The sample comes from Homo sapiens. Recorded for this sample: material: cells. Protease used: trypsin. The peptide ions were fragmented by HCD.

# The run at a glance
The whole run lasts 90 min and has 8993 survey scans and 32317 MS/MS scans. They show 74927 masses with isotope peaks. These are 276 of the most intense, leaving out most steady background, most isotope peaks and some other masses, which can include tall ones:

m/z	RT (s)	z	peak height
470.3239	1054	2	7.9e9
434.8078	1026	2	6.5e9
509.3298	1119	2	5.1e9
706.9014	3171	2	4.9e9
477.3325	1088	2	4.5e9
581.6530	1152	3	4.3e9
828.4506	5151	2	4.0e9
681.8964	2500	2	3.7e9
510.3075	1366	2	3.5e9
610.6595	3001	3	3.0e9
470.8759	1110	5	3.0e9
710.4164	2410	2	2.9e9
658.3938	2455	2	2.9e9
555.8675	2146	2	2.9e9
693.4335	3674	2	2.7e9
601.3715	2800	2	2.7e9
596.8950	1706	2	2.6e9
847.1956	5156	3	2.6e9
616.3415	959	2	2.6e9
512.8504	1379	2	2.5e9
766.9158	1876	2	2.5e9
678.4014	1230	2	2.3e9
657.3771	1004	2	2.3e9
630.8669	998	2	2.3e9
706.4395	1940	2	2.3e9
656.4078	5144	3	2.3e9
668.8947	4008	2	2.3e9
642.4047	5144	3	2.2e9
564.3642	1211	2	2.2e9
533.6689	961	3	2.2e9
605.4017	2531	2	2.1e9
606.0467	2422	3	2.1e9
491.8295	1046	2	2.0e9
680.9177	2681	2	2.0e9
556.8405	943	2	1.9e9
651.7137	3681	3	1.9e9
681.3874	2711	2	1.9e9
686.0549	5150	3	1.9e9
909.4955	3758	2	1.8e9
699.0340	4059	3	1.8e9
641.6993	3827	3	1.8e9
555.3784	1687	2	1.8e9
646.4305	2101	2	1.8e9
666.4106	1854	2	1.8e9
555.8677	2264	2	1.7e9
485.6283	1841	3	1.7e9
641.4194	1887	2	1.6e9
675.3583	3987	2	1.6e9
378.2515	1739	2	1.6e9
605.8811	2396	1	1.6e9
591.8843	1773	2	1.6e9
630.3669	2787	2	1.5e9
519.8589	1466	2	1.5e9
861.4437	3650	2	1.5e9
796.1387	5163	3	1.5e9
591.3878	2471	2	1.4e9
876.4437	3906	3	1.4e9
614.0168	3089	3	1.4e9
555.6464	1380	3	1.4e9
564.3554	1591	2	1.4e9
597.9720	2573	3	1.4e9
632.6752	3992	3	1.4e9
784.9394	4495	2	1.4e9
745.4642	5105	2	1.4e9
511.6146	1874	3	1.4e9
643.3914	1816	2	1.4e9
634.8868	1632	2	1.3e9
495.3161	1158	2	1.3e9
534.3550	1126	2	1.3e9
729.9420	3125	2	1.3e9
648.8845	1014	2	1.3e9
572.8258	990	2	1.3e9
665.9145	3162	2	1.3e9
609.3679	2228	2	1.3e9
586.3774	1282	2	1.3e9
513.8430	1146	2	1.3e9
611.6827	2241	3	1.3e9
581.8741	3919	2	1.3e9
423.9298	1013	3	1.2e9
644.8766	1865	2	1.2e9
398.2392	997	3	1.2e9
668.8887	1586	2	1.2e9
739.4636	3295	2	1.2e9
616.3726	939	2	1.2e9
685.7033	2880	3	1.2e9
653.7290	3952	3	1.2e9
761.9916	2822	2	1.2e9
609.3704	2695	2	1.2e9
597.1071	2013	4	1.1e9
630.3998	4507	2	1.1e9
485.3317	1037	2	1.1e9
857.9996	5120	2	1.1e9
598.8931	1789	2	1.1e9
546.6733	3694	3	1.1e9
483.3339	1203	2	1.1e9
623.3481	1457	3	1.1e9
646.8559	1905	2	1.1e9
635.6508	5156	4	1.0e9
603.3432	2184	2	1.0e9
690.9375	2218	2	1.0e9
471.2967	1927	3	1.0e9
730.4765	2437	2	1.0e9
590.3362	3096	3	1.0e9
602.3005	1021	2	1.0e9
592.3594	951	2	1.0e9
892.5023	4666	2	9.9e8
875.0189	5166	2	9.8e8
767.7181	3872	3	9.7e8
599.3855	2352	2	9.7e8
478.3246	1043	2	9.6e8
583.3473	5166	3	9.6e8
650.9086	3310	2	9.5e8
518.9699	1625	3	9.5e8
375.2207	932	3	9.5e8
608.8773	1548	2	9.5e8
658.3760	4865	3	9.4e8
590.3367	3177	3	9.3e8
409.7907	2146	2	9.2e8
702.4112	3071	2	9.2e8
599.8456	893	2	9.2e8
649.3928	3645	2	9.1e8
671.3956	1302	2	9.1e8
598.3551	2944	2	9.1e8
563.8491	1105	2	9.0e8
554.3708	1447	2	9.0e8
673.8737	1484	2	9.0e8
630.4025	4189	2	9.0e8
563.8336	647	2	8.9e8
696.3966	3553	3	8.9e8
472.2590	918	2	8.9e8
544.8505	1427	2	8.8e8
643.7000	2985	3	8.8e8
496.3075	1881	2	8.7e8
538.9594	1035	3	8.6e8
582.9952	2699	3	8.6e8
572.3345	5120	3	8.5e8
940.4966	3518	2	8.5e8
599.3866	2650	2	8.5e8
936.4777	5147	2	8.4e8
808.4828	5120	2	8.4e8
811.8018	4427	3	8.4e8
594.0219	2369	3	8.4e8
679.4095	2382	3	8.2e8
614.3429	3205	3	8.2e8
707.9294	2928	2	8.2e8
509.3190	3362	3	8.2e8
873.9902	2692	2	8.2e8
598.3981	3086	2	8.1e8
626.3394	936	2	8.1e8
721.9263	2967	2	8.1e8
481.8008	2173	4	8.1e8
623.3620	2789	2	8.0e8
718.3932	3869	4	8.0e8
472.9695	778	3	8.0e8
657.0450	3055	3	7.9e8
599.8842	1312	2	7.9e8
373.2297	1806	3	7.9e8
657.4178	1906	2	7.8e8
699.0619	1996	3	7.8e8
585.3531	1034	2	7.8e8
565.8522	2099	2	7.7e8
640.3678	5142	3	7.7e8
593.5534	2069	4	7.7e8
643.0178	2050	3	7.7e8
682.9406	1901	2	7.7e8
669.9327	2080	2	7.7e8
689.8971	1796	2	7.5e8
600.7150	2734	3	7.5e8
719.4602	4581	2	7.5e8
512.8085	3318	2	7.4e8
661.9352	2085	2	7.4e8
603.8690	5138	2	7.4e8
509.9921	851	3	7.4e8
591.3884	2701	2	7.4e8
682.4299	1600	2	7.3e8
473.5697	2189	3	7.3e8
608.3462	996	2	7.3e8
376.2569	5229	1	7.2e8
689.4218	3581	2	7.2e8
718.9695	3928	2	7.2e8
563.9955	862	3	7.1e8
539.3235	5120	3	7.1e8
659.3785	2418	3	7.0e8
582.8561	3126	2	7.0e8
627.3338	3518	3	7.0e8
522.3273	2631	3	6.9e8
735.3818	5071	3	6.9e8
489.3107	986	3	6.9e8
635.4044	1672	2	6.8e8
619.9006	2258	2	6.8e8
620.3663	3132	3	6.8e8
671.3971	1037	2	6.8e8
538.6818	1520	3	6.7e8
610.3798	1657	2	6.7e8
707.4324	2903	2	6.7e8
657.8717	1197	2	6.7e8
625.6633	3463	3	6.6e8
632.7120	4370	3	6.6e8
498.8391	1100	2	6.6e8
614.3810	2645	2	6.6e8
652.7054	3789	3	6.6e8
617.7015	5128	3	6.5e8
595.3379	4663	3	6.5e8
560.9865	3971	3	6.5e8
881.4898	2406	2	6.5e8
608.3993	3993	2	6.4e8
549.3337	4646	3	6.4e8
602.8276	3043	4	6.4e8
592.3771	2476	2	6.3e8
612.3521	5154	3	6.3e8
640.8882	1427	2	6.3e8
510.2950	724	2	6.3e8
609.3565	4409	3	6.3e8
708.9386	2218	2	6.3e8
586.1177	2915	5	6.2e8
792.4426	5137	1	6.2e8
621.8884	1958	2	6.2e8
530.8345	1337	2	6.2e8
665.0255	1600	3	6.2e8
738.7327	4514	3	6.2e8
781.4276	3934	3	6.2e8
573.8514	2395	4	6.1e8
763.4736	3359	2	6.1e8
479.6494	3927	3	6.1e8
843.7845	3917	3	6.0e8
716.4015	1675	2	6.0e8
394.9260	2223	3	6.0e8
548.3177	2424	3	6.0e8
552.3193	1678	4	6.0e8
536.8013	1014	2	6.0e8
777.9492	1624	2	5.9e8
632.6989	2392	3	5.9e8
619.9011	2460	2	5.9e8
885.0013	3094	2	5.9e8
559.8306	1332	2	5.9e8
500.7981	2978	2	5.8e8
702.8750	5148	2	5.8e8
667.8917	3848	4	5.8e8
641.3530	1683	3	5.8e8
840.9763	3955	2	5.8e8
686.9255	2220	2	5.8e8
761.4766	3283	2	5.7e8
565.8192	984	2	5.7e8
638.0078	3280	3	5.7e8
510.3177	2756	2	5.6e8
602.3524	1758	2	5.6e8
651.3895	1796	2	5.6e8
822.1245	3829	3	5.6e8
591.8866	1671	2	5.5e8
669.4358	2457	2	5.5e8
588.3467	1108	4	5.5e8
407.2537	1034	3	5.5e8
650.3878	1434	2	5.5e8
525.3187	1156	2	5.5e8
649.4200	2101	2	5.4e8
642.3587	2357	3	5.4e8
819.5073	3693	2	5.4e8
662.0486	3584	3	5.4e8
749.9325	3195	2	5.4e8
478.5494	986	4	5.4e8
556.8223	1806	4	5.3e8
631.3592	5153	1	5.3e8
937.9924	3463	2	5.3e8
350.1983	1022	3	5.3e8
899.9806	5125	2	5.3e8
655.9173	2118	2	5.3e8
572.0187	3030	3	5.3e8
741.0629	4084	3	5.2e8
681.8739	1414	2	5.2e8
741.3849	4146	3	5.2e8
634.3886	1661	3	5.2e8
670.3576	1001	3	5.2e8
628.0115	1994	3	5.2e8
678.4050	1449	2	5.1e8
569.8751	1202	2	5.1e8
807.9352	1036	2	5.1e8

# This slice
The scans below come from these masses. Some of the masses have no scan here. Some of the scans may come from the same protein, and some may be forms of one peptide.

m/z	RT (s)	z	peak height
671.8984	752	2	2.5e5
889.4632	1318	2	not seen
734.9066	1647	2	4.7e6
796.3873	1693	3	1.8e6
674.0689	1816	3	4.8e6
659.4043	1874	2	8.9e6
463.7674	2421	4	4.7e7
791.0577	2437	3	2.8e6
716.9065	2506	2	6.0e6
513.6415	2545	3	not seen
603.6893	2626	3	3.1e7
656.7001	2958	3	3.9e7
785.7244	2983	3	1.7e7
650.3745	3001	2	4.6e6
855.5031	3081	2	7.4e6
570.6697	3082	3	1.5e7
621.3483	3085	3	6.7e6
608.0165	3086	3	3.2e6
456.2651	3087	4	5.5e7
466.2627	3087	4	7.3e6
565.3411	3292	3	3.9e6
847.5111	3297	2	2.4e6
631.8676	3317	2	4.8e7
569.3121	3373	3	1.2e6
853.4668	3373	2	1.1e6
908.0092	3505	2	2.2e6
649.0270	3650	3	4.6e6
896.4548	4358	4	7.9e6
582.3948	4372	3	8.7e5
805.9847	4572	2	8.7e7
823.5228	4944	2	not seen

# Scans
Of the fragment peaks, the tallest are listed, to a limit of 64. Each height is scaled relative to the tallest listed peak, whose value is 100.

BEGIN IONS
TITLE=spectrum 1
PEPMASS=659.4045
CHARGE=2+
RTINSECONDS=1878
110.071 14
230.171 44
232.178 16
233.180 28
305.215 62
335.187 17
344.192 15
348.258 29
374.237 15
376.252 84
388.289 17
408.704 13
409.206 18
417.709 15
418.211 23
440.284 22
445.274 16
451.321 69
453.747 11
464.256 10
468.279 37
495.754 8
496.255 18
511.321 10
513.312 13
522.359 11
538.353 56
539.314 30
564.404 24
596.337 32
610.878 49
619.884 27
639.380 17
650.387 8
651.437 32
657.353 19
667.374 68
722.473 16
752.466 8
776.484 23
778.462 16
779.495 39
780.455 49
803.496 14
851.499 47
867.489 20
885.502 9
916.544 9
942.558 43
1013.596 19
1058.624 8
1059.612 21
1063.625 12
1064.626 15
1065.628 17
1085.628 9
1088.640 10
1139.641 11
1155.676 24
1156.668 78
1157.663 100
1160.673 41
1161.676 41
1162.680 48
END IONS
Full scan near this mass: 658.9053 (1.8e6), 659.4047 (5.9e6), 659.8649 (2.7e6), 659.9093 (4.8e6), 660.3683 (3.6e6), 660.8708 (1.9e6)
Candidate peptides:
1. (tmtpro)-AYGALSK(tmtpro) [confident, 99%]
Source protein: Zinc finger protein 668 (ZNF668, Q96K58)
Peak labels: 451.321 = y1; 538.353 = y2; 651.437 = y3; 722.473 = y4; 779.495 = y5; 942.558 = y6; 376.252 = b1; 539.314 = b2; 596.337 = b3; 667.374 = b4; 780.455 = b5; 867.489 = b6; 348.258 = a1; 511.321 = a2; 639.380 = a4; 752.466 = a5; 305.215 = cleaved tag

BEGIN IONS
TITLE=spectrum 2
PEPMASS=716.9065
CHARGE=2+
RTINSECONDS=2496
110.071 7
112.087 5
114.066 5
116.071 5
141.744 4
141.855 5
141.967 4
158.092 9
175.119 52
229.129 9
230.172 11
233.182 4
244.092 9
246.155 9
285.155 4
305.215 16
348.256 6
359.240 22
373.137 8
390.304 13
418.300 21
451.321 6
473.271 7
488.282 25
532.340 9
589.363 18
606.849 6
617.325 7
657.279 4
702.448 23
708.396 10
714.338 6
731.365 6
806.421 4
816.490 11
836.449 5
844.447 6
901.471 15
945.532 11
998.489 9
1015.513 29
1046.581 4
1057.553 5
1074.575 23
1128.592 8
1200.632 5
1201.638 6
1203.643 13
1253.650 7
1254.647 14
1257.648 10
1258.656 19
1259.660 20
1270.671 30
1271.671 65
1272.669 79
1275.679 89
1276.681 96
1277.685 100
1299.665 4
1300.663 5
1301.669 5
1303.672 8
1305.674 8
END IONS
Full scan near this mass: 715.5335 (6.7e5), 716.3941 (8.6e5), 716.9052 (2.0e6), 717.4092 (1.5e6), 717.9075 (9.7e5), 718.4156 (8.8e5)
Candidate peptides:
1. (tmtpro)-LNGLNEEIAR [confident, 99%]
Source protein: Kinetochore protein NDC80 homolog (NDC80, O14777)
Peak labels: 175.119 = y1; 246.155 = y2; 359.240 = y3; 488.282 = y4; 617.325 = y5; 731.365 = y6; 844.447 = y7; 901.471 = y8; 1015.513 = y9; 418.300 = b1; 532.340 = b2; 589.363 = b3; 702.448 = b4; 816.490 = b5; 945.532 = b6; 1074.575 = b7; 158.092 = y1-NH3; 229.129 = y2-NH3; 714.338 = y6-NH3; 998.489 = y9-NH3; 1057.553 = b7-NH3; 390.304 = a1; 1046.581 = a7; 708.396 = prec-NH3^2+; 285.155 = internal-NGL; 373.137 = internal-NEE; 112.087 = Imm-R-NH3; 305.215 = cleaved tag

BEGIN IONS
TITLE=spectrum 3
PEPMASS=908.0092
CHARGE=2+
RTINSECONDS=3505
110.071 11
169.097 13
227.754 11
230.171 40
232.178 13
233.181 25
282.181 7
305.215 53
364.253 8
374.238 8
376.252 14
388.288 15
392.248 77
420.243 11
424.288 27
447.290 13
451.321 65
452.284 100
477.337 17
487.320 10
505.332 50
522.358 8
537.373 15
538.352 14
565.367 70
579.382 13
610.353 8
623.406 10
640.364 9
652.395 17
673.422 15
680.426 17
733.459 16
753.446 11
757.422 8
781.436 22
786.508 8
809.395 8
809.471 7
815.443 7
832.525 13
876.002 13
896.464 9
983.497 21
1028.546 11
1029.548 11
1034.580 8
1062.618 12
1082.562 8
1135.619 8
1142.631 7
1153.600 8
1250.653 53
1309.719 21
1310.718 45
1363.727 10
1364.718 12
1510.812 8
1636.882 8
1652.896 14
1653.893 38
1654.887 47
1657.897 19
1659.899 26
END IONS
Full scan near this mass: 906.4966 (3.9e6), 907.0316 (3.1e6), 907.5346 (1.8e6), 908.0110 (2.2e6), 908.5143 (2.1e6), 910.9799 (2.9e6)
Candidate peptides:
1. (tmtpro)-FLPAVSDENSK(tmtpro) [confident, 99%]
Source protein: 28S rRNA (cytosine(4447)-C(5))-methyltransferase (NOP2, P46087)
Peak labels: 451.321 = y1; 538.352 = y2; 652.395 = y3; 781.436 = y4; 896.464 = y5; 983.497 = y6; 1082.562 = y7; 1153.600 = y8; 1250.653 = y9; 1363.727 = y10; 452.284 = b1; 565.367 = b2; 733.459 = b4; 832.525 = b5; 1034.580 = b7; 424.288 = a1; 537.373 = a2; 282.181 = internal-LPA; 305.215 = cleaved tag
Probable second peptide in the scan: (tmtpro)-SIPALSMETQK(tmtpro), 2+, precursor 907.03. Ions: 505.332 = b2; 579.382 = y2; 673.422 = b4; 680.426 = y3; 786.508 = b5; 809.471 = y4

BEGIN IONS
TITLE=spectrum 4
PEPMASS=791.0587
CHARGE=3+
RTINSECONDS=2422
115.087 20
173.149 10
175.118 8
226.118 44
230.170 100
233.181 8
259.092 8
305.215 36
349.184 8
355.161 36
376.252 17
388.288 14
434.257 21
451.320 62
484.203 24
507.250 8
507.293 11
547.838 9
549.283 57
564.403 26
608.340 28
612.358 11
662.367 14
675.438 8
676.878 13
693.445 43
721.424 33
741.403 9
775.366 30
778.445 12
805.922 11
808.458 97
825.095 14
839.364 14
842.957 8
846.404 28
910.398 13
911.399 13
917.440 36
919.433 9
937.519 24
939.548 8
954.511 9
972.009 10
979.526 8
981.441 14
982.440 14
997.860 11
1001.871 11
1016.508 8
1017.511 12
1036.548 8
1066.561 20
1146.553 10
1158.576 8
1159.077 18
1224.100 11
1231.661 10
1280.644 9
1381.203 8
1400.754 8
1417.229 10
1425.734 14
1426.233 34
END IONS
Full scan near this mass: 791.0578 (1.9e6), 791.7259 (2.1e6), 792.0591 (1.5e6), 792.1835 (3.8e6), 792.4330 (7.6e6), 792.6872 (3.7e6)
Candidate peptides:
1. (tmtpro)-AMTLSPQEEVAAGQM(ox)ASSSR [confident, 99%]
Source protein: Transforming acidic coiled-coil-containing protein 3 (TACC3, Q9Y6A5)
Peak labels: 175.118 = y1; 349.184 = y3; 507.250 = y5; 839.364 = y8; 910.398 = y9; 981.441 = y10; 376.252 = b1; 507.293 = b2; 608.340 = b3; 721.424 = b4; 808.458 = b5; 775.366 = y8-CH4SO; 846.404 = y9-CH4SO; 917.440 = y10-CH4SO; 1016.508 = y11-CH4SO; 305.215 = cleaved tag; 911.399 = y9 iso1; 982.440 = y10 iso1

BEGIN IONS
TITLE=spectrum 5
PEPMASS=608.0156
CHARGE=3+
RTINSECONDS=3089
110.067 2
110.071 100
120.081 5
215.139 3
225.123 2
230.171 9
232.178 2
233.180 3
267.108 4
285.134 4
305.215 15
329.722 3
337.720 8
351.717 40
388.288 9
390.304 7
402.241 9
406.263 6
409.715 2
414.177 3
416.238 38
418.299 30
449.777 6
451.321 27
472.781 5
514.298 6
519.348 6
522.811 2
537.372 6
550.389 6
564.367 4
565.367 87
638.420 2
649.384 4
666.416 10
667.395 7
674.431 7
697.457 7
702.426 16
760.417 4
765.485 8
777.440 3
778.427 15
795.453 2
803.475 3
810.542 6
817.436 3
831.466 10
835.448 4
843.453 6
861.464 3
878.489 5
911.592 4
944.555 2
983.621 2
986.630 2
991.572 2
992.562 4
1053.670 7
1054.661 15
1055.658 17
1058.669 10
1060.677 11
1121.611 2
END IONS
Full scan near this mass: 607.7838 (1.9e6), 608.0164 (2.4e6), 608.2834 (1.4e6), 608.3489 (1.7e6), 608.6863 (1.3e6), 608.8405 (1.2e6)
Candidate peptides:
1. (tmtpro)-IFHELT(-h2o)QTDK(tmtpro) [fairly confident, 90%]
Source protein: C-1-tetrahydrofolate synthase, cytoplasmic (MTHFD1, P11586)
Peak labels: 451.321 = y1; 667.395 = y3; 795.453 = y4; 878.489 = y5; 991.572 = y6; 418.299 = b1; 565.367 = b2; 702.426 = b3; 351.717 = b3^2+; 831.466 = b4; 416.238 = b4^2+; 944.555 = b5; 472.781 = b5^2+; 514.298 = b6^2+; 649.384 = y3-H2O; 777.440 = y4-H2O; 778.427 = y4-NH3; 861.464 = y5-NH3; 390.304 = a1; 537.372 = a2; 674.431 = a3; 803.475 = a4; 267.108 = internal-HE; 285.134 = internal-FH; 414.177 = internal-FHE; 110.071 = Imm-H; 120.081 = Imm-F; 305.215 = cleaved tag

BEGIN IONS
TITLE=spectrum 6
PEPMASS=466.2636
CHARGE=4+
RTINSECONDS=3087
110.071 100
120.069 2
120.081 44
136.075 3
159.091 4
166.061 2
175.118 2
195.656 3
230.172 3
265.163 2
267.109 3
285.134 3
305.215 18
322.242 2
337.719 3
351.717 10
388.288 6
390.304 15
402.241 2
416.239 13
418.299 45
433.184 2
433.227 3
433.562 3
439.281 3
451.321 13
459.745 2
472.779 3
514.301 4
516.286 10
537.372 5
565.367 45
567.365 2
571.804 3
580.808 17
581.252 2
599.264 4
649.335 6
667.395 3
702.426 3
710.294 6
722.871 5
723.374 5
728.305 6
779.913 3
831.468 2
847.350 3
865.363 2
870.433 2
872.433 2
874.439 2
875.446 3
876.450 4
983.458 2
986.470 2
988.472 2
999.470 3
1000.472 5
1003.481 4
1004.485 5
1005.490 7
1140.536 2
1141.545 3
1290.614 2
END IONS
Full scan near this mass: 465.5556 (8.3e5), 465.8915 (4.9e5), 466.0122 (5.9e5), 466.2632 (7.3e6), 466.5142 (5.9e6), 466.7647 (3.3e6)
Compared with scan 5, the neutral mass is about 40.00 Da heavier. The peaks in common include scan 5's b1, b2, b3, b3^2+, b4, b4^2+, b5^2+ and y1.
Candidate peptides:
1. (tmtpro)-IFHELTQTDK(tmtpro) with a sodium ion in place of a proton (+21.982 Da) (unlocalised) [fairly confident, 90%]
Source protein: C-1-tetrahydrofolate synthase, cytoplasmic (MTHFD1, P11586)
Peak labels: 451.321 = y1; 459.745 = y5^2+; 516.286 = y6^2+; 580.808 = y7^2+; 649.335 = y8^2+; 433.227 = y8^3+; 722.871 = y9^2+; 418.299 = b1; 565.367 = b2; 702.426 = b3; 351.717 = b3^2+; 831.468 = b4; 416.239 = b4^2+; 472.779 = b5^2+; 571.804 = y7-H2O^2+; 514.301 = b6-H2O^2+; 390.304 = a1; 537.372 = a2; 267.109 = internal-HE; 285.134 = internal-FH; 110.071 = Imm-H; 120.081 = Imm-F; 305.215 = cleaved tag; 433.562 = y8^3+ iso1; 723.374 = y9^2+ iso1

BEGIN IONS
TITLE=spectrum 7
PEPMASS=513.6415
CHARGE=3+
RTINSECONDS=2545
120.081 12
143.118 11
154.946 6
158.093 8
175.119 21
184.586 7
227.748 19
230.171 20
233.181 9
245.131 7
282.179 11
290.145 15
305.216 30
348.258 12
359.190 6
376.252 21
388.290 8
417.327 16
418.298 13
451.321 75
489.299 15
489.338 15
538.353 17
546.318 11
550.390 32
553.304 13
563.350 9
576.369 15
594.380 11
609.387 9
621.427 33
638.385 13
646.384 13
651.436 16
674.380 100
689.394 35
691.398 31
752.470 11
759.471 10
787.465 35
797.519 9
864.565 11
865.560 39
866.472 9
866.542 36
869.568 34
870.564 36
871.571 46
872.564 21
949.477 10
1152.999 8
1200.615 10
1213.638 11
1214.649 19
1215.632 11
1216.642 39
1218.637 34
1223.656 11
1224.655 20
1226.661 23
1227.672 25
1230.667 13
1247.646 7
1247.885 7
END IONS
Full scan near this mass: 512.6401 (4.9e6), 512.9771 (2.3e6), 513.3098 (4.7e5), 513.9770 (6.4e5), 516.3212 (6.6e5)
Candidate peptides: no confident match

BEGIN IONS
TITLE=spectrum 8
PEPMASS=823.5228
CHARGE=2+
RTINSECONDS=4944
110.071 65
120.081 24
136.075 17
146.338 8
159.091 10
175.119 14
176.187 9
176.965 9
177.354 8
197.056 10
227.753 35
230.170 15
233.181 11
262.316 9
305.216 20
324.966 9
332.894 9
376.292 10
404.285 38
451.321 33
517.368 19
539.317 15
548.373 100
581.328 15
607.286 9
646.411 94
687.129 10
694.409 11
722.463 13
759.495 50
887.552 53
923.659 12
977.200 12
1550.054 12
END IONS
Candidate peptides:
1. (tmtpro)-VLEIPLEPK(tmtpro) [confident, 99%]
Source protein: Nuclear factor of activated T-cells, cytoplasmic 2 (NFATC2, Q13469)
Peak labels: 451.321 = y1; 548.373 = y2; 887.552 = y5; 404.285 = b1; 517.368 = b2; 646.411 = b3; 759.495 = b4; 376.292 = a1; 305.216 = cleaved tag

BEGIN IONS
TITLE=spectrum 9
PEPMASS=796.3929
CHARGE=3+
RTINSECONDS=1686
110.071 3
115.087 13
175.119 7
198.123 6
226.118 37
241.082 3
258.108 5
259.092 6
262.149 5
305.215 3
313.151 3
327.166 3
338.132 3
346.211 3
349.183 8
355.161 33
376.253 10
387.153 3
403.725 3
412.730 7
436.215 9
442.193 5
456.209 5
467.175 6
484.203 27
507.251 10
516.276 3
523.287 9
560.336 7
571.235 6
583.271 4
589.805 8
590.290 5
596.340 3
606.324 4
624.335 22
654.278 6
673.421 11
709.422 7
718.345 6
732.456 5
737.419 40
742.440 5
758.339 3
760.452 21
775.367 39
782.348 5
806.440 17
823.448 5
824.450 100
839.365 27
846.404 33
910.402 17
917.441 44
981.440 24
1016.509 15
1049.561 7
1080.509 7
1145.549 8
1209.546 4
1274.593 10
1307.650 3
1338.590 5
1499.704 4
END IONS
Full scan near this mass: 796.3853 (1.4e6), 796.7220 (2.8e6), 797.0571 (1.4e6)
Relative to scan 4, the neutral mass is about 16.00 Da heavier. The peaks in common include that scan's b1, y1, y3, y5, y8, y9 and y10. Moved by the same mass: scan 4's b2 to 523.287, b3 to 624.335, b4 to 737.419, b5 to 824.450.
Candidate peptides:
1. (tmtpro)-AM(ox)TLSPQEEVAAGQM(ox)ASSSR [fairly confident, 90%]
Source protein: Transforming acidic coiled-coil-containing protein 3 (TACC3, Q9Y6A5)
Peak labels: 175.119 = y1; 262.149 = y2; 349.183 = y3; 436.215 = y4; 507.251 = y5; 782.348 = y7; 839.365 = y8; 910.402 = y9; 981.440 = y10; 1080.509 = y11; 1209.546 = y12; 1338.590 = y13; 376.253 = b1; 523.287 = b2; 624.335 = b3; 737.419 = b4; 824.450 = b5; 1049.561 = b7; 1307.650 = b9; 590.290 = y6-CH4SO; 718.345 = y7-CH4SO; 775.367 = y8-CH4SO; 846.404 = y9-CH4SO; 917.441 = y10-CH4SO; 1016.509 = y11-CH4SO; 1145.549 = y12-CH4SO; 1274.593 = y13-CH4SO; 1499.704 = y15-CH4SO; 560.336 = b3-CH4SO; 606.324 = b3-H2O; 673.421 = b4-CH4SO; 760.452 = b5-CH4SO; 806.440 = b5-H2O; 596.340 = a3; 709.422 = a4; 198.123 = internal-PQ-CO; 226.118 = internal-PQ; 241.082 = internal-EE-H2O; 258.108 = internal-QE; 259.092 = internal-EE; 313.151 = internal-SPQ; 355.161 = internal-PQE; 387.153 = internal-QEE; 442.193 = internal-SPQE; 484.203 = internal-PQEE; 583.271 = internal-PQEEV; 305.215 = cleaved tag

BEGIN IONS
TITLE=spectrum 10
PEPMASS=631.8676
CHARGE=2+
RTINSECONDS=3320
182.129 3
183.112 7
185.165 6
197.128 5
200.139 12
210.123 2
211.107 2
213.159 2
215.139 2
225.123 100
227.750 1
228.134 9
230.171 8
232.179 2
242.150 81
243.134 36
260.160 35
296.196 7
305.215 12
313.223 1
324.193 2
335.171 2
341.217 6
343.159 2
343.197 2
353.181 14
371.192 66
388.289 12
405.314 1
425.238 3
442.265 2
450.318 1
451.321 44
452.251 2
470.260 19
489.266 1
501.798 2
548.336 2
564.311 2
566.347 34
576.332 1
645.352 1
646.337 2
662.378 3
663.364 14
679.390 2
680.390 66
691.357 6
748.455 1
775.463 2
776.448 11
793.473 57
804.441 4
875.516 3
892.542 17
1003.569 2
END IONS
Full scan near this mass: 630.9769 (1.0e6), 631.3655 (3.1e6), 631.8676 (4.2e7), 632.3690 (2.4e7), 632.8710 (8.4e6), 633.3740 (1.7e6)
Candidate peptides:
1. (ac)-SLQVLNDK(tmtpro) [confident, 99%]
Source protein: Transforming acidic coiled-coil-containing protein 3 (TACC3, Q9Y6A5)
Peak labels: 451.321 = y1; 566.347 = y2; 680.390 = y3; 793.473 = y4; 892.542 = y5; 243.134 = b2; 371.192 = b3; 470.260 = b4; 548.336 = y2-H2O; 662.378 = y3-H2O; 663.364 = y3-NH3; 775.463 = y4-H2O; 776.448 = y4-NH3; 875.516 = y5-NH3; 1003.569 = y6-NH3; 501.798 = y6-H2O^2+; 225.123 = b2-H2O; 353.181 = b3-H2O; 452.251 = b4-H2O; 215.139 = a2; 343.197 = a3; 442.265 = a4; 185.165 = internal-VL-CO; 200.139 = internal-QV-CO; 213.159 = internal-VL; 228.134 = internal-QV; 242.150 = internal-LQ; 341.217 = internal-LQV; 343.159 = internal-LND; 305.215 = cleaved tag

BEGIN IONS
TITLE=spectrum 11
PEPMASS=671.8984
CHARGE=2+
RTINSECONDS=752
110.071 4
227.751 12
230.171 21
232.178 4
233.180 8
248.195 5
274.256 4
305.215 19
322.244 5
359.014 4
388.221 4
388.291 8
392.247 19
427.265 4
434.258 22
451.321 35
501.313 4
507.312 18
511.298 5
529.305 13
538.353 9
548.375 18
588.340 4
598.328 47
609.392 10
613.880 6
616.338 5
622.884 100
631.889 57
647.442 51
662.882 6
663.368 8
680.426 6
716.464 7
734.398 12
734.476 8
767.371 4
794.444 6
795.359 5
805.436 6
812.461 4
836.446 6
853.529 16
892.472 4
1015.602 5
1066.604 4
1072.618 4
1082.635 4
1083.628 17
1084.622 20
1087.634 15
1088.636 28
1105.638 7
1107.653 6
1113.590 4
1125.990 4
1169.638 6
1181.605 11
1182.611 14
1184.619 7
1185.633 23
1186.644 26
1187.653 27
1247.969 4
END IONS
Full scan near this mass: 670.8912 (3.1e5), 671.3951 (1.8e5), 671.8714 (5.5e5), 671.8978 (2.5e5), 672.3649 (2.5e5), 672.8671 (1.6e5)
Candidate peptides:
1. (tmtpro)-ETQAASK(tmtpro) [confident, 99%]
Source protein: AT-rich interactive domain-containing protein 3B (ARID3B, Q8IVW6)
Peak labels: 451.321 = y1; 538.353 = y2; 609.392 = y3; 680.426 = y4; 434.258 = b1; 663.368 = b3; 734.398 = b4; 805.436 = b5; 892.472 = b6; 507.312 = a2; 305.215 = cleaved tag

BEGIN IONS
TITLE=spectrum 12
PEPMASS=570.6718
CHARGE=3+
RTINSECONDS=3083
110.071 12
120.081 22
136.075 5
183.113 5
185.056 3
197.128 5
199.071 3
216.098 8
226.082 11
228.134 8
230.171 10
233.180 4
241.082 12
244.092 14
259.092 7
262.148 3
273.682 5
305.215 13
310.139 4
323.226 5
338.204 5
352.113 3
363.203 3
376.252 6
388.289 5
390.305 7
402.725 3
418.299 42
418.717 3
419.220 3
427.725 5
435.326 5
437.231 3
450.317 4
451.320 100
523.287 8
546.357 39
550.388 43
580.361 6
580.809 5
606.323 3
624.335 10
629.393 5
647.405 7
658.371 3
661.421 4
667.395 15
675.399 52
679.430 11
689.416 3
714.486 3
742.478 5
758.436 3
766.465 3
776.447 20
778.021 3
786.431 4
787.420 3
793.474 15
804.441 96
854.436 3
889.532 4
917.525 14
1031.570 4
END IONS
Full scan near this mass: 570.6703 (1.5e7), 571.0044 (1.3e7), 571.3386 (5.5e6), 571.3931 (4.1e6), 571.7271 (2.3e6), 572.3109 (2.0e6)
Candidate peptides:
1. (tmtpro)-LQEEINEVK(tmtpro) [confident, 99%]
Source protein: Inhibitor of nuclear factor kappa-B kinase-interacting protein (IKBIP, Q70UQ0)
Peak labels: 451.320 = y1; 550.388 = y2; 679.430 = y3; 793.474 = y4; 418.299 = b1; 546.357 = b2; 675.399 = b3; 804.441 = b4; 917.525 = b5; 1031.570 = b6; 661.421 = y3-H2O; 776.447 = y4-NH3; 889.532 = y5-NH3; 658.371 = b3-NH3; 786.431 = b4-H2O; 787.420 = b4-NH3; 390.305 = a1; 647.405 = a3; 216.098 = internal-NE-CO; 226.082 = internal-NE-H2O; 228.134 = internal-IN; 241.082 = internal-EE-H2O; 244.092 = internal-NE; 259.092 = internal-EE; 305.215 = cleaved tag

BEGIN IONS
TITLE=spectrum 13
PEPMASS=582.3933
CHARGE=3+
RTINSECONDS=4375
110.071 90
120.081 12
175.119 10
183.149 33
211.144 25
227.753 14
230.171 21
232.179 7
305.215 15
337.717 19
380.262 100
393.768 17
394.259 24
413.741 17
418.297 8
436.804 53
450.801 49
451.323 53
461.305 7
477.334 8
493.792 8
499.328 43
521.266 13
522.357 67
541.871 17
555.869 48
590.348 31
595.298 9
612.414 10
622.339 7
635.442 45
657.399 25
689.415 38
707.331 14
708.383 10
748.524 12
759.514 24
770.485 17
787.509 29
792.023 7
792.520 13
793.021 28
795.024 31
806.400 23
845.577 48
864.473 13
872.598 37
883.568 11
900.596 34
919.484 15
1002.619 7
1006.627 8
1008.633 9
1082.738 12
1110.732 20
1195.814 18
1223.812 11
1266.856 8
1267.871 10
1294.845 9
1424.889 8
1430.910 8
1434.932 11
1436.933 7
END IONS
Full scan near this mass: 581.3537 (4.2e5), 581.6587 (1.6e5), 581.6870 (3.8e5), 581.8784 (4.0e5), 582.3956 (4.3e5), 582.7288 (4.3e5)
Candidate peptides:
1. (tmtpro)-LK(tmtpro)M(ox)IIAK(tmtpro) [tentative, 55%]
Source protein: Ubiquitin-protein ligase E3A (UBE3A, Q05086), if the peptide is right
Peak labels: 451.323 = y1; 522.357 = y2; 635.442 = y3; 748.524 = y4; 418.297 = b1; 499.328 = b3^2+; 1110.732 = b4; 555.869 = b4^2+; 1223.812 = b5; 612.414 = b5^2+; 1294.845 = b6; 1082.738 = a4; 1195.814 = a5; 1266.856 = a6; 305.215 = cleaved tag

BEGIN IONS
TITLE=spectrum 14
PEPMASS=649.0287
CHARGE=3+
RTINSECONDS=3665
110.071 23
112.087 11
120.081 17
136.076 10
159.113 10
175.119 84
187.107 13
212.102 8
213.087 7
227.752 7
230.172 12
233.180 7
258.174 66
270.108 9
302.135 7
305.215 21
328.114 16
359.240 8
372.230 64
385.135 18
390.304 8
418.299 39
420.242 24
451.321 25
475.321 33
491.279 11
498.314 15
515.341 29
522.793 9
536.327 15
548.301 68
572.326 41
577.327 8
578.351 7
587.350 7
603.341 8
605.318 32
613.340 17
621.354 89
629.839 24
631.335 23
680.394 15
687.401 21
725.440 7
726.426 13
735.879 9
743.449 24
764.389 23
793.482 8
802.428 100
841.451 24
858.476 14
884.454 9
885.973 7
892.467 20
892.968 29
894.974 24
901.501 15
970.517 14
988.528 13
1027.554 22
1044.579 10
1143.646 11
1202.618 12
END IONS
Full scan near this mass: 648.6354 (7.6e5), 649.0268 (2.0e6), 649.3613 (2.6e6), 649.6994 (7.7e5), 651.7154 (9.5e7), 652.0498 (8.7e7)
Candidate peptides:
1. (tmtpro)-LGPDDVSVDIDAIRR [confident, 99%]
Source protein: Ubiquitin-protein ligase E3A (UBE3A, Q05086)
Peak labels: 175.119 = y1; 515.341 = y4; 258.174 = y4^2+; 743.449 = y6; 372.230 = y6^2+; 858.476 = y7; 1044.579 = y9; 522.793 = y9^2+; 1143.646 = y10; 572.326 = y10^2+; 629.839 = y11^2+; 735.879 = y13^2+; 764.389 = y14^2+; 418.299 = b1; 475.321 = b2; 687.401 = b4; 802.428 = b5; 901.501 = b6; 988.528 = b7; 1202.618 = b9; 885.973 = b14^2+; 498.314 = y4-NH3; 613.340 = y5-NH3; 725.440 = y6-H2O; 726.426 = y6-NH3; 841.451 = y7-NH3; 1027.554 = y9-NH3; 970.517 = b7-H2O; 390.304 = a1; 159.113 = internal-VS-CO; 187.107 = internal-VS; 213.087 = internal-PD; 270.108 = internal-GPD; 302.135 = internal-DVS; 328.114 = internal-PDD; 385.135 = internal-GPDD; 112.087 = Imm-R-NH3; 305.215 = cleaved tag

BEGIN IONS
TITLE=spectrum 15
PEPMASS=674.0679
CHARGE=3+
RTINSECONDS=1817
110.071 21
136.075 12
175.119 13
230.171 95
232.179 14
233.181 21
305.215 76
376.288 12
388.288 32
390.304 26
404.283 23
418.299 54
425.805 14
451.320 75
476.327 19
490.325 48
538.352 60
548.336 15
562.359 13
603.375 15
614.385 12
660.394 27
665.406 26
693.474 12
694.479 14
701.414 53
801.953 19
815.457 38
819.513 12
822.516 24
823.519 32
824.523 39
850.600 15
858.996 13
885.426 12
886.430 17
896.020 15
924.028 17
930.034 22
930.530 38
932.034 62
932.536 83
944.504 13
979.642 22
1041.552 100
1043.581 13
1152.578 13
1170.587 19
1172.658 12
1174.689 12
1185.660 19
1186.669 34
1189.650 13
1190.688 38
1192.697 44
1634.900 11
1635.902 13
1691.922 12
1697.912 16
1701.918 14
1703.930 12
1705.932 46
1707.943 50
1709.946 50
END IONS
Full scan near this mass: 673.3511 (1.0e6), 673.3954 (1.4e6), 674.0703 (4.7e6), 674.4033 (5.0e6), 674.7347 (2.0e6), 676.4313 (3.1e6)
Candidate peptides:
1. (tmtpro)-IK(tmtpro)EPENYSK(tmtpro) [confident, 99%]
Source protein: DNA-dependent metalloprotease SPRTN (SPRTN, Q9H040)
Peak labels: 451.320 = y1; 538.352 = y2; 701.414 = y3; 815.457 = y4; 944.504 = y5; 1041.552 = y6; 1170.587 = y7; 801.953 = y8^2+; 418.299 = b1; 850.600 = b2; 425.805 = b2^2+; 979.642 = b3; 490.325 = b3^2+; 603.375 = b5^2+; 660.394 = b6^2+; 1152.578 = y7-H2O; 390.304 = a1; 136.075 = Imm-Y; 305.215 = cleaved tag

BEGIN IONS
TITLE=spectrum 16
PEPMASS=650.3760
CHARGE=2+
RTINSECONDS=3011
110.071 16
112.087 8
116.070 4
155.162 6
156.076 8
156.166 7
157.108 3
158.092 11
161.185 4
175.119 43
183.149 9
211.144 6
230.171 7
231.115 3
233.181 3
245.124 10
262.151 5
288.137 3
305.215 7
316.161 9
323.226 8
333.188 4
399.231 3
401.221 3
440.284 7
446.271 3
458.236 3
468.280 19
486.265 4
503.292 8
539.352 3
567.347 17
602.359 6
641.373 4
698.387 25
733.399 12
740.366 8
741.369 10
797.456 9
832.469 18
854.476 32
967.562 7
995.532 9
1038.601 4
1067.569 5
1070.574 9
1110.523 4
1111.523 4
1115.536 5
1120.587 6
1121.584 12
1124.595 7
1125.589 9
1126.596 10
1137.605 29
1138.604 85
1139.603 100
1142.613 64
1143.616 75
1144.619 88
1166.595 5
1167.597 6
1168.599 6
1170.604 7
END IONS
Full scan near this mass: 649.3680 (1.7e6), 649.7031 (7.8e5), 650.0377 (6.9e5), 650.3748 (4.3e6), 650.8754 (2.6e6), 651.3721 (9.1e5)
Candidate peptides:
1. (tmtpro)-YVMVGLASR [confident, 99%]
Source protein: Activating molecule in BECN1-regulated autophagy protein 1 (AMBRA1, Q9C0C7)
Peak labels: 175.119 = y1; 262.151 = y2; 333.188 = y3; 446.271 = y4; 503.292 = y5; 602.359 = y6; 733.399 = y7; 832.469 = y8; 468.280 = b1; 567.347 = b2; 698.387 = b3; 797.456 = b4; 854.476 = b5; 967.562 = b6; 1038.601 = b7; 157.108 = y1-H2O; 158.092 = y1-NH3; 245.124 = y2-NH3; 316.161 = y3-NH3; 486.265 = y5-NH3; 440.284 = a1; 539.352 = a2; 641.373 = prec-H2O^2+; 288.137 = internal-MVG; 401.221 = internal-MVGL; 112.087 = Imm-R-NH3; 305.215 = cleaved tag

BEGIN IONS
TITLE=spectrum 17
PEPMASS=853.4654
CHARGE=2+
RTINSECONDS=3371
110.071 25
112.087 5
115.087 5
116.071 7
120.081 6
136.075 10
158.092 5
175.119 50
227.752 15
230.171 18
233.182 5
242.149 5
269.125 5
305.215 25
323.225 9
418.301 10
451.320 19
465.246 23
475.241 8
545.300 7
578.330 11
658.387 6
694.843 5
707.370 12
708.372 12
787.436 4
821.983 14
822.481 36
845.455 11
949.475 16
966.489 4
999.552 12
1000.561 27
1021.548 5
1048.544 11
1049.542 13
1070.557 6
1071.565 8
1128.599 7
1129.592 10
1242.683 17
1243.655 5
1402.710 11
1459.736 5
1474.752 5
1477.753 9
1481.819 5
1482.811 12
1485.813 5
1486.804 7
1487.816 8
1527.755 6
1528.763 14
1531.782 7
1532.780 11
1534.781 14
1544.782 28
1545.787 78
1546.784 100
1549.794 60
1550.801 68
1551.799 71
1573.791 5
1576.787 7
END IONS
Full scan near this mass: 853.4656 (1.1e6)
Candidate peptides:
1. (tmtpro)-C(cam)IENQVLQLER [confident, 99%]
Source protein: Glutamine-dependent NAD(+) synthetase (NADSYN1, Q6IA69)
Peak labels: 175.119 = y1; 545.300 = y4; 658.387 = y5; 999.552 = y8; 1128.599 = y9; 465.246 = b1; 578.330 = b2; 707.370 = b3; 949.475 = b5; 1048.544 = b6; 1531.782 = b10; 158.092 = y1-NH3; 112.087 = Imm-R-NH3; 305.215 = cleaved tag; 1049.542 = b6 iso1; 1532.780 = b10 iso1

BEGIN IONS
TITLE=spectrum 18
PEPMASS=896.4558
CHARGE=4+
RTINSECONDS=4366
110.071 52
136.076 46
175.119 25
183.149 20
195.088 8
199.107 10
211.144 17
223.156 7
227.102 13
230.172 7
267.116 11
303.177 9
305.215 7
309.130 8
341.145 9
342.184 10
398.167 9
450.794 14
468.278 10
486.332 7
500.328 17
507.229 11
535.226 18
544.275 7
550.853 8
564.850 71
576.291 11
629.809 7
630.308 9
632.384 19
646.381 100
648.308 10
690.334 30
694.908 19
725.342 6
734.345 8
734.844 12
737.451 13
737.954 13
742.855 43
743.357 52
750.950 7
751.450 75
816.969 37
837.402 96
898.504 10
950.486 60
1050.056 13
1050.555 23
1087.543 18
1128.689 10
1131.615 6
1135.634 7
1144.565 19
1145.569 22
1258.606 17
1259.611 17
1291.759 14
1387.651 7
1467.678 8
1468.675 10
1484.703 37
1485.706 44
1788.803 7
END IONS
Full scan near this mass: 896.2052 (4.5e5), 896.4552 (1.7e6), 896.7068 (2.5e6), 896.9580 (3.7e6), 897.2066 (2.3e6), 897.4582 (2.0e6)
Candidate peptides:
1. (tmtpro)-YK(tmtpro)VEYPIMYSTDPENGHIFNC(cam)IQR [confident, 99%]
Source protein: Glutathione S-transferase 3, mitochondrial (MGST3, O14880)
Peak labels: 175.119 = y1; 303.177 = y2; 576.291 = y4; 690.334 = y5; 837.402 = y6; 950.486 = y7; 1087.543 = y8; 544.275 = y8^2+; 1144.565 = y9; 1258.606 = y10; 629.809 = y10^2+; 1387.651 = y11; 1484.703 = y12; 742.855 = y12^2+; 468.278 = b1; 450.794 = b2^2+; 500.328 = b3^2+; 1128.689 = b4; 564.850 = b4^2+; 1291.759 = b5; 646.381 = b5^2+; 694.908 = b6^2+; 751.450 = b7^2+; 816.969 = b8^2+; 898.504 = b9^2+; 1050.056 = b12^2+; 1467.678 = y12-NH3; 734.345 = y12-NH3^2+; 183.149 = internal-PI-CO; 195.088 = internal-GH; 199.107 = internal-PE-CO; 211.144 = internal-PI; 227.102 = internal-PE; 309.130 = internal-NGH; 341.145 = internal-PEN; 342.184 = internal-PIM; 398.167 = internal-PENG; 535.226 = internal-PENGH; 648.308 = internal-PENGHI; 110.071 = Imm-H; 136.076 = Imm-Y; 305.215 = cleaved tag; 630.308 = y10^2+ iso1; 734.844 = y12-NH3^2+ iso1; 743.357 = y12^2+ iso1; 1050.555 = b12^2+ iso1; 1145.569 = y9 iso1; 1259.611 = y10 iso1; 1468.675 = y12-NH3 iso1; 1485.706 = y12 iso1

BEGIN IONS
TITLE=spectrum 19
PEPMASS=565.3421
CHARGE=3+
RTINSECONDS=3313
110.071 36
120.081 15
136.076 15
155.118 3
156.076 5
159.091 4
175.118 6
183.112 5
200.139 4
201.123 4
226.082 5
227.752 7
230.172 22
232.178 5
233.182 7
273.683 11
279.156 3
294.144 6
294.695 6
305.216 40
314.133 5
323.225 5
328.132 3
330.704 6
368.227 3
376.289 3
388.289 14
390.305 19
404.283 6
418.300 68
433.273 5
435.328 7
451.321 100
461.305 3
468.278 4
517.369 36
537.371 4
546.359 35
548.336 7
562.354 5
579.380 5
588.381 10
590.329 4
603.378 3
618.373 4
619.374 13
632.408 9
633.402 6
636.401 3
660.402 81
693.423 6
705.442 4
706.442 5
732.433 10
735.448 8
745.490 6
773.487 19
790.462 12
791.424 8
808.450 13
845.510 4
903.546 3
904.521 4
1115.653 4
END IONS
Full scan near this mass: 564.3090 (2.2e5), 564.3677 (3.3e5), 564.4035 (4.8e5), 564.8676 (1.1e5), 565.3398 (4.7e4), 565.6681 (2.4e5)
Candidate peptides:
1. (tmtpro)-LQNIIDNQK(tmtpro) [confident, 99%]
Source protein: Kinetochore protein NDC80 homolog (NDC80, O14777)
Peak labels: 451.321 = y1; 579.380 = y2; 693.423 = y3; 808.450 = y4; 418.300 = b1; 546.359 = b2; 660.402 = b3; 773.487 = b4; 562.354 = y2-NH3; 791.424 = y4-NH3; 390.305 = a1; 632.408 = a3; 745.490 = a4; 305.216 = cleaved tag

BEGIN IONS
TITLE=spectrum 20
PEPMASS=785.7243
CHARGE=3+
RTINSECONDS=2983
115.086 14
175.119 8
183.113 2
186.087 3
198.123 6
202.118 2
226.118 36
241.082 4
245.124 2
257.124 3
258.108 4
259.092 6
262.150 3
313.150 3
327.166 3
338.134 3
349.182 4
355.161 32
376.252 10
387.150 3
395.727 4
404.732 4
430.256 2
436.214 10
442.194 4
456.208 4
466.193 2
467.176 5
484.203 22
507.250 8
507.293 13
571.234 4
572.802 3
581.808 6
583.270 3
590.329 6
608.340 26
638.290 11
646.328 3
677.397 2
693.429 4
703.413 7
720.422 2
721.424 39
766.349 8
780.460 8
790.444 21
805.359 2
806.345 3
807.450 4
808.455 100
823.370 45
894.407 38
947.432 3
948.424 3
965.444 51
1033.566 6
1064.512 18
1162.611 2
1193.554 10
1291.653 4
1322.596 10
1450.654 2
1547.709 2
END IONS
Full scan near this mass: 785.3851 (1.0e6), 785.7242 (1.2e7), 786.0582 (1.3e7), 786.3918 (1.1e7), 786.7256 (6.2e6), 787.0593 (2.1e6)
Against scan 4, this peptide measures about 16.00 Da lighter. The peaks in common include that scan's b1, b2, b3, b4, b5, y1, y3 and y5. Moved by the same mass: that scan's y8 to 823.370, y9 to 894.407, y10 to 965.444.
Candidate peptides:
1. (tmtpro)-AMTLSPQEEVAAGQMASSSR [confident, 99%]
Source protein: Transforming acidic coiled-coil-containing protein 3 (TACC3, Q9Y6A5)
Peak labels: 175.119 = y1; 262.150 = y2; 349.182 = y3; 436.214 = y4; 507.250 = y5; 638.290 = y6; 766.349 = y7; 823.370 = y8; 894.407 = y9; 965.444 = y10; 1064.512 = y11; 1193.554 = y12; 1322.596 = y13; 1450.654 = y14; 1547.709 = y15; 376.252 = b1; 507.293 = b2; 608.340 = b3; 721.424 = b4; 808.455 = b5; 1033.566 = b7; 1162.611 = b8; 1291.653 = b9; 245.124 = y2-NH3; 805.359 = y8-H2O; 806.345 = y8-NH3; 947.432 = y10-H2O; 948.424 = y10-NH3; 590.329 = b3-H2O; 703.413 = b4-H2O; 790.444 = b5-H2O; 693.429 = a4; 780.460 = a5; 186.087 = internal-GQ; 198.123 = internal-PQ-CO; 226.118 = internal-PQ; 241.082 = internal-EE-H2O; 257.124 = internal-AGQ; 258.108 = internal-QE; 259.092 = internal-EE; 313.150 = internal-SPQ; 355.161 = internal-PQE; 387.150 = internal-QEE; 442.194 = internal-SPQE; 484.203 = internal-PQEE; 583.270 = internal-PQEEV

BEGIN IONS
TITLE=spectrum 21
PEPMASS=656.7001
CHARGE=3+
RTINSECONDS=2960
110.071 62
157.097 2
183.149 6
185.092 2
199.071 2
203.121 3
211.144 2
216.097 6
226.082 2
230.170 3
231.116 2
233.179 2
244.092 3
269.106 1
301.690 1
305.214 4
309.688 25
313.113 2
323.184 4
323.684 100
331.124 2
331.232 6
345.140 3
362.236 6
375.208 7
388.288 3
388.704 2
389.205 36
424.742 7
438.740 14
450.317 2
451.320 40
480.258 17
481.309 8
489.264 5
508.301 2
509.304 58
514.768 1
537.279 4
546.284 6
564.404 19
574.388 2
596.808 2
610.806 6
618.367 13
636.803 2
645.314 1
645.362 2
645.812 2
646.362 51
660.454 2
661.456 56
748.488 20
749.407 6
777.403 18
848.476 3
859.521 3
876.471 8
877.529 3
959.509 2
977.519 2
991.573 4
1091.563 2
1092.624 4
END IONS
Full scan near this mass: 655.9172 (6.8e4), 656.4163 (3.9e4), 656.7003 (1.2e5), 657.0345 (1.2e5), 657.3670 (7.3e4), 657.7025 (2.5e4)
Candidate peptides:
1. (tmtpro)-GFHMVTNESPLK(tmtpro) [confident, 99%]
Source protein: Ubiquitin-protein ligase E3A (UBE3A, Q05086)
Peak labels: 451.320 = y1; 564.404 = y2; 661.456 = y3; 331.232 = y3^2+; 748.488 = y4; 877.529 = y5; 991.573 = y6; 1092.624 = y7; 362.236 = b1; 509.304 = b2; 646.362 = b3; 323.684 = b3^2+; 777.403 = b4; 389.205 = b4^2+; 876.471 = b5; 438.740 = b5^2+; 977.519 = b6; 489.264 = b6^2+; 1091.563 = b7; 546.284 = b7^2+; 610.806 = b8^2+; 859.521 = y5-H2O; 959.509 = b6-H2O; 480.258 = b6-H2O^2+; 537.279 = b7-H2O^2+; 645.314 = b9-H2O^2+; 645.812 = b9-NH3^2+; 481.309 = a2; 618.367 = a3; 749.407 = a4; 848.476 = a5; 157.097 = internal-SP-CO; 183.149 = internal-PL-CO; 185.092 = internal-SP; 203.121 = internal-MV-CO; 211.144 = internal-PL; 216.097 = internal-TN; 226.082 = internal-NE-H2O; 231.116 = internal-MV; 244.092 = internal-NE; 269.106 = internal-HM; 313.113 = internal-NES-H2O; 331.124 = internal-NES; 345.140 = internal-TNE; 110.071 = Imm-H; 305.214 = cleaved tag

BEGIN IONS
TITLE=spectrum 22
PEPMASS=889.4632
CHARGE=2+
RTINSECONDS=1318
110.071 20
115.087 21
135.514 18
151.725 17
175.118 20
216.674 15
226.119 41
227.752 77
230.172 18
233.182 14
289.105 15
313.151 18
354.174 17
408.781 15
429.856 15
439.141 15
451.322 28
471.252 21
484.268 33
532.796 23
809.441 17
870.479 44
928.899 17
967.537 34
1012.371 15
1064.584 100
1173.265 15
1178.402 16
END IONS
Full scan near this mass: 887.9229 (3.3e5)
Candidate peptides: no reliable match

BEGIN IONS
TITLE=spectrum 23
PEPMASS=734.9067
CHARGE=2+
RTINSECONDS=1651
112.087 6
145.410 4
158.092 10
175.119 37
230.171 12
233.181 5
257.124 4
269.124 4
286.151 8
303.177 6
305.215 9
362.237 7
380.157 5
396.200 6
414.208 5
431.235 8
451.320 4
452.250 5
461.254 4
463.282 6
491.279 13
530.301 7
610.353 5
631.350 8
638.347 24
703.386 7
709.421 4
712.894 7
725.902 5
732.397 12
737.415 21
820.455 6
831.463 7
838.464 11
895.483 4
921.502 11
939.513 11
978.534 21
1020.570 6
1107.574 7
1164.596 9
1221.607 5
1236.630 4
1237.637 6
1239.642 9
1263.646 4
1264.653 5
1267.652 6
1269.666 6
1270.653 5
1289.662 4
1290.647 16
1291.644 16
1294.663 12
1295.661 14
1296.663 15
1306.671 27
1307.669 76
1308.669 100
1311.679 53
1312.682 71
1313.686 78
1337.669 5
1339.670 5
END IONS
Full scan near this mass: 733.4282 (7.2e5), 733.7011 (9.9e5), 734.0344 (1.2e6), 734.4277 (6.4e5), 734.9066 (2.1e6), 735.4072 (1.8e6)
Candidate peptides:
1. (tmtpro)-GEFVTTVQQR [confident, 99%]
Source protein: Malate dehydrogenase, cytoplasmic (MDH1, P40925)
Peak labels: 175.119 = y1; 303.177 = y2; 431.235 = y3; 530.301 = y4; 631.350 = y5; 732.397 = y6; 831.463 = y7; 978.534 = y8; 1107.574 = y9; 362.237 = b1; 491.279 = b2; 638.347 = b3; 737.415 = b4; 838.464 = b5; 939.513 = b6; 158.092 = y1-NH3; 286.151 = y2-NH3; 414.208 = y3-NH3; 820.455 = b5-H2O; 921.502 = b6-H2O; 1020.570 = b7-H2O; 463.282 = a2; 610.353 = a3; 709.421 = a4; 725.902 = prec-H2O^2+; 112.087 = Imm-R-NH3; 305.215 = cleaved tag

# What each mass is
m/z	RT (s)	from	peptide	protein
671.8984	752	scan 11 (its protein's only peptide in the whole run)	(tmtpro)-ETQAASK(tmtpro)	ARID3B (rests on one peptide)
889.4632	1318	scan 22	unlabelled	-
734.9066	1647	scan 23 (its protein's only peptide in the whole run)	(tmtpro)-GEFVTTVQQR	MDH1 (rests on one peptide)
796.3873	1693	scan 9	(tmtpro)-AM(ox)TLSPQEEVAAGQM(ox)ASSSR	TACC3
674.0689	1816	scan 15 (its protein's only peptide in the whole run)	(tmtpro)-IK(tmtpro)EPENYSK(tmtpro)	SPRTN (rests on one peptide)
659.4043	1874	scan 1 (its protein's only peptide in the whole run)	(tmtpro)-AYGALSK(tmtpro)	ZNF668 (rests on one peptide)
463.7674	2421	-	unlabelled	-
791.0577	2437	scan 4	(tmtpro)-AMTLSPQEEVAAGQM(ox)ASSSR	TACC3
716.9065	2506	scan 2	(tmtpro)-LNGLNEEIAR	NDC80
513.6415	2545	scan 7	unlabelled	-
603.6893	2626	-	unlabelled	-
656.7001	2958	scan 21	(tmtpro)-GFHMVTNESPLK(tmtpro)	UBE3A
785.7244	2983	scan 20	(tmtpro)-AMTLSPQEEVAAGQMASSSR	TACC3
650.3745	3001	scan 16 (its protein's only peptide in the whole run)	(tmtpro)-YVMVGLASR	AMBRA1 (rests on one peptide)
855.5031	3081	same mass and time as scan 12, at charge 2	(tmtpro)-LQEEINEVK(tmtpro)	IKBIP
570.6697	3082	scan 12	(tmtpro)-LQEEINEVK(tmtpro)	IKBIP
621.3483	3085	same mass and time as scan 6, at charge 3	(tmtpro)-IFHELTQTDK(tmtpro) and a sodium ion in place of a proton (+21.982 Da), position not fixed by the fragments	MTHFD1
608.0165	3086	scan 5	(tmtpro)-IFHELT(-h2o)QTDK(tmtpro)	MTHFD1
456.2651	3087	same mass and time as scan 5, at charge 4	(tmtpro)-IFHELT(-h2o)QTDK(tmtpro)	MTHFD1
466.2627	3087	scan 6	(tmtpro)-IFHELTQTDK(tmtpro) + a sodium ion in place of a proton (+21.982 Da) (site open)	MTHFD1
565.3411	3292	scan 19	(tmtpro)-LQNIIDNQK(tmtpro)	NDC80
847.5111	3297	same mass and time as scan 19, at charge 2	(tmtpro)-LQNIIDNQK(tmtpro)	NDC80
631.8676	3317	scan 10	(ac)-SLQVLNDK(tmtpro)	TACC3
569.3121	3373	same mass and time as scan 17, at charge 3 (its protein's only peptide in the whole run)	(tmtpro)-C(cam)IENQVLQLER	NADSYN1 (rests on one peptide)
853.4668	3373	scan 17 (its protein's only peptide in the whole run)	(tmtpro)-C(cam)IENQVLQLER	NADSYN1 (rests on one peptide)
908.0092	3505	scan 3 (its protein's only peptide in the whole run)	(tmtpro)-FLPAVSDENSK(tmtpro)	NOP2 (rests on one peptide)
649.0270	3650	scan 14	(tmtpro)-LGPDDVSVDIDAIRR	UBE3A
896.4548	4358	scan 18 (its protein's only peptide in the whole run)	(tmtpro)-YK(tmtpro)VEYPIMYSTDPENGHIFNC(cam)IQR	MGST3 (rests on one peptide)
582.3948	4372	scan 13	(tmtpro)-LK(tmtpro)M(ox)IIAK(tmtpro) (uncertain)	UBE3A, if the peptide is right
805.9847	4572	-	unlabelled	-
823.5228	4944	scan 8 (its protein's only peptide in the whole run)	(tmtpro)-VLEIPLEPK(tmtpro)	NFATC2 (rests on one peptide)

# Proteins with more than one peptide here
- Scans 2 and 19: 2 peptides of Kinetochore protein NDC80 homolog (NDC80, O14777). These scans cover residues 328-337 and 352-360 of its 642 residues.
- Scans 4, 9, 10 and 20: 2 peptides of Transforming acidic coiled-coil-containing protein 3 (TACC3, Q9Y6A5). These scans cover residues 2-9 and 313-332 of its 838 residues.
- Scans 14 and 21: 2 peptides of Ubiquitin-protein ligase E3A (UBE3A, Q05086). These scans cover residues 227-241 and 736-747 of its 875 residues. Scan 13 may belong here too.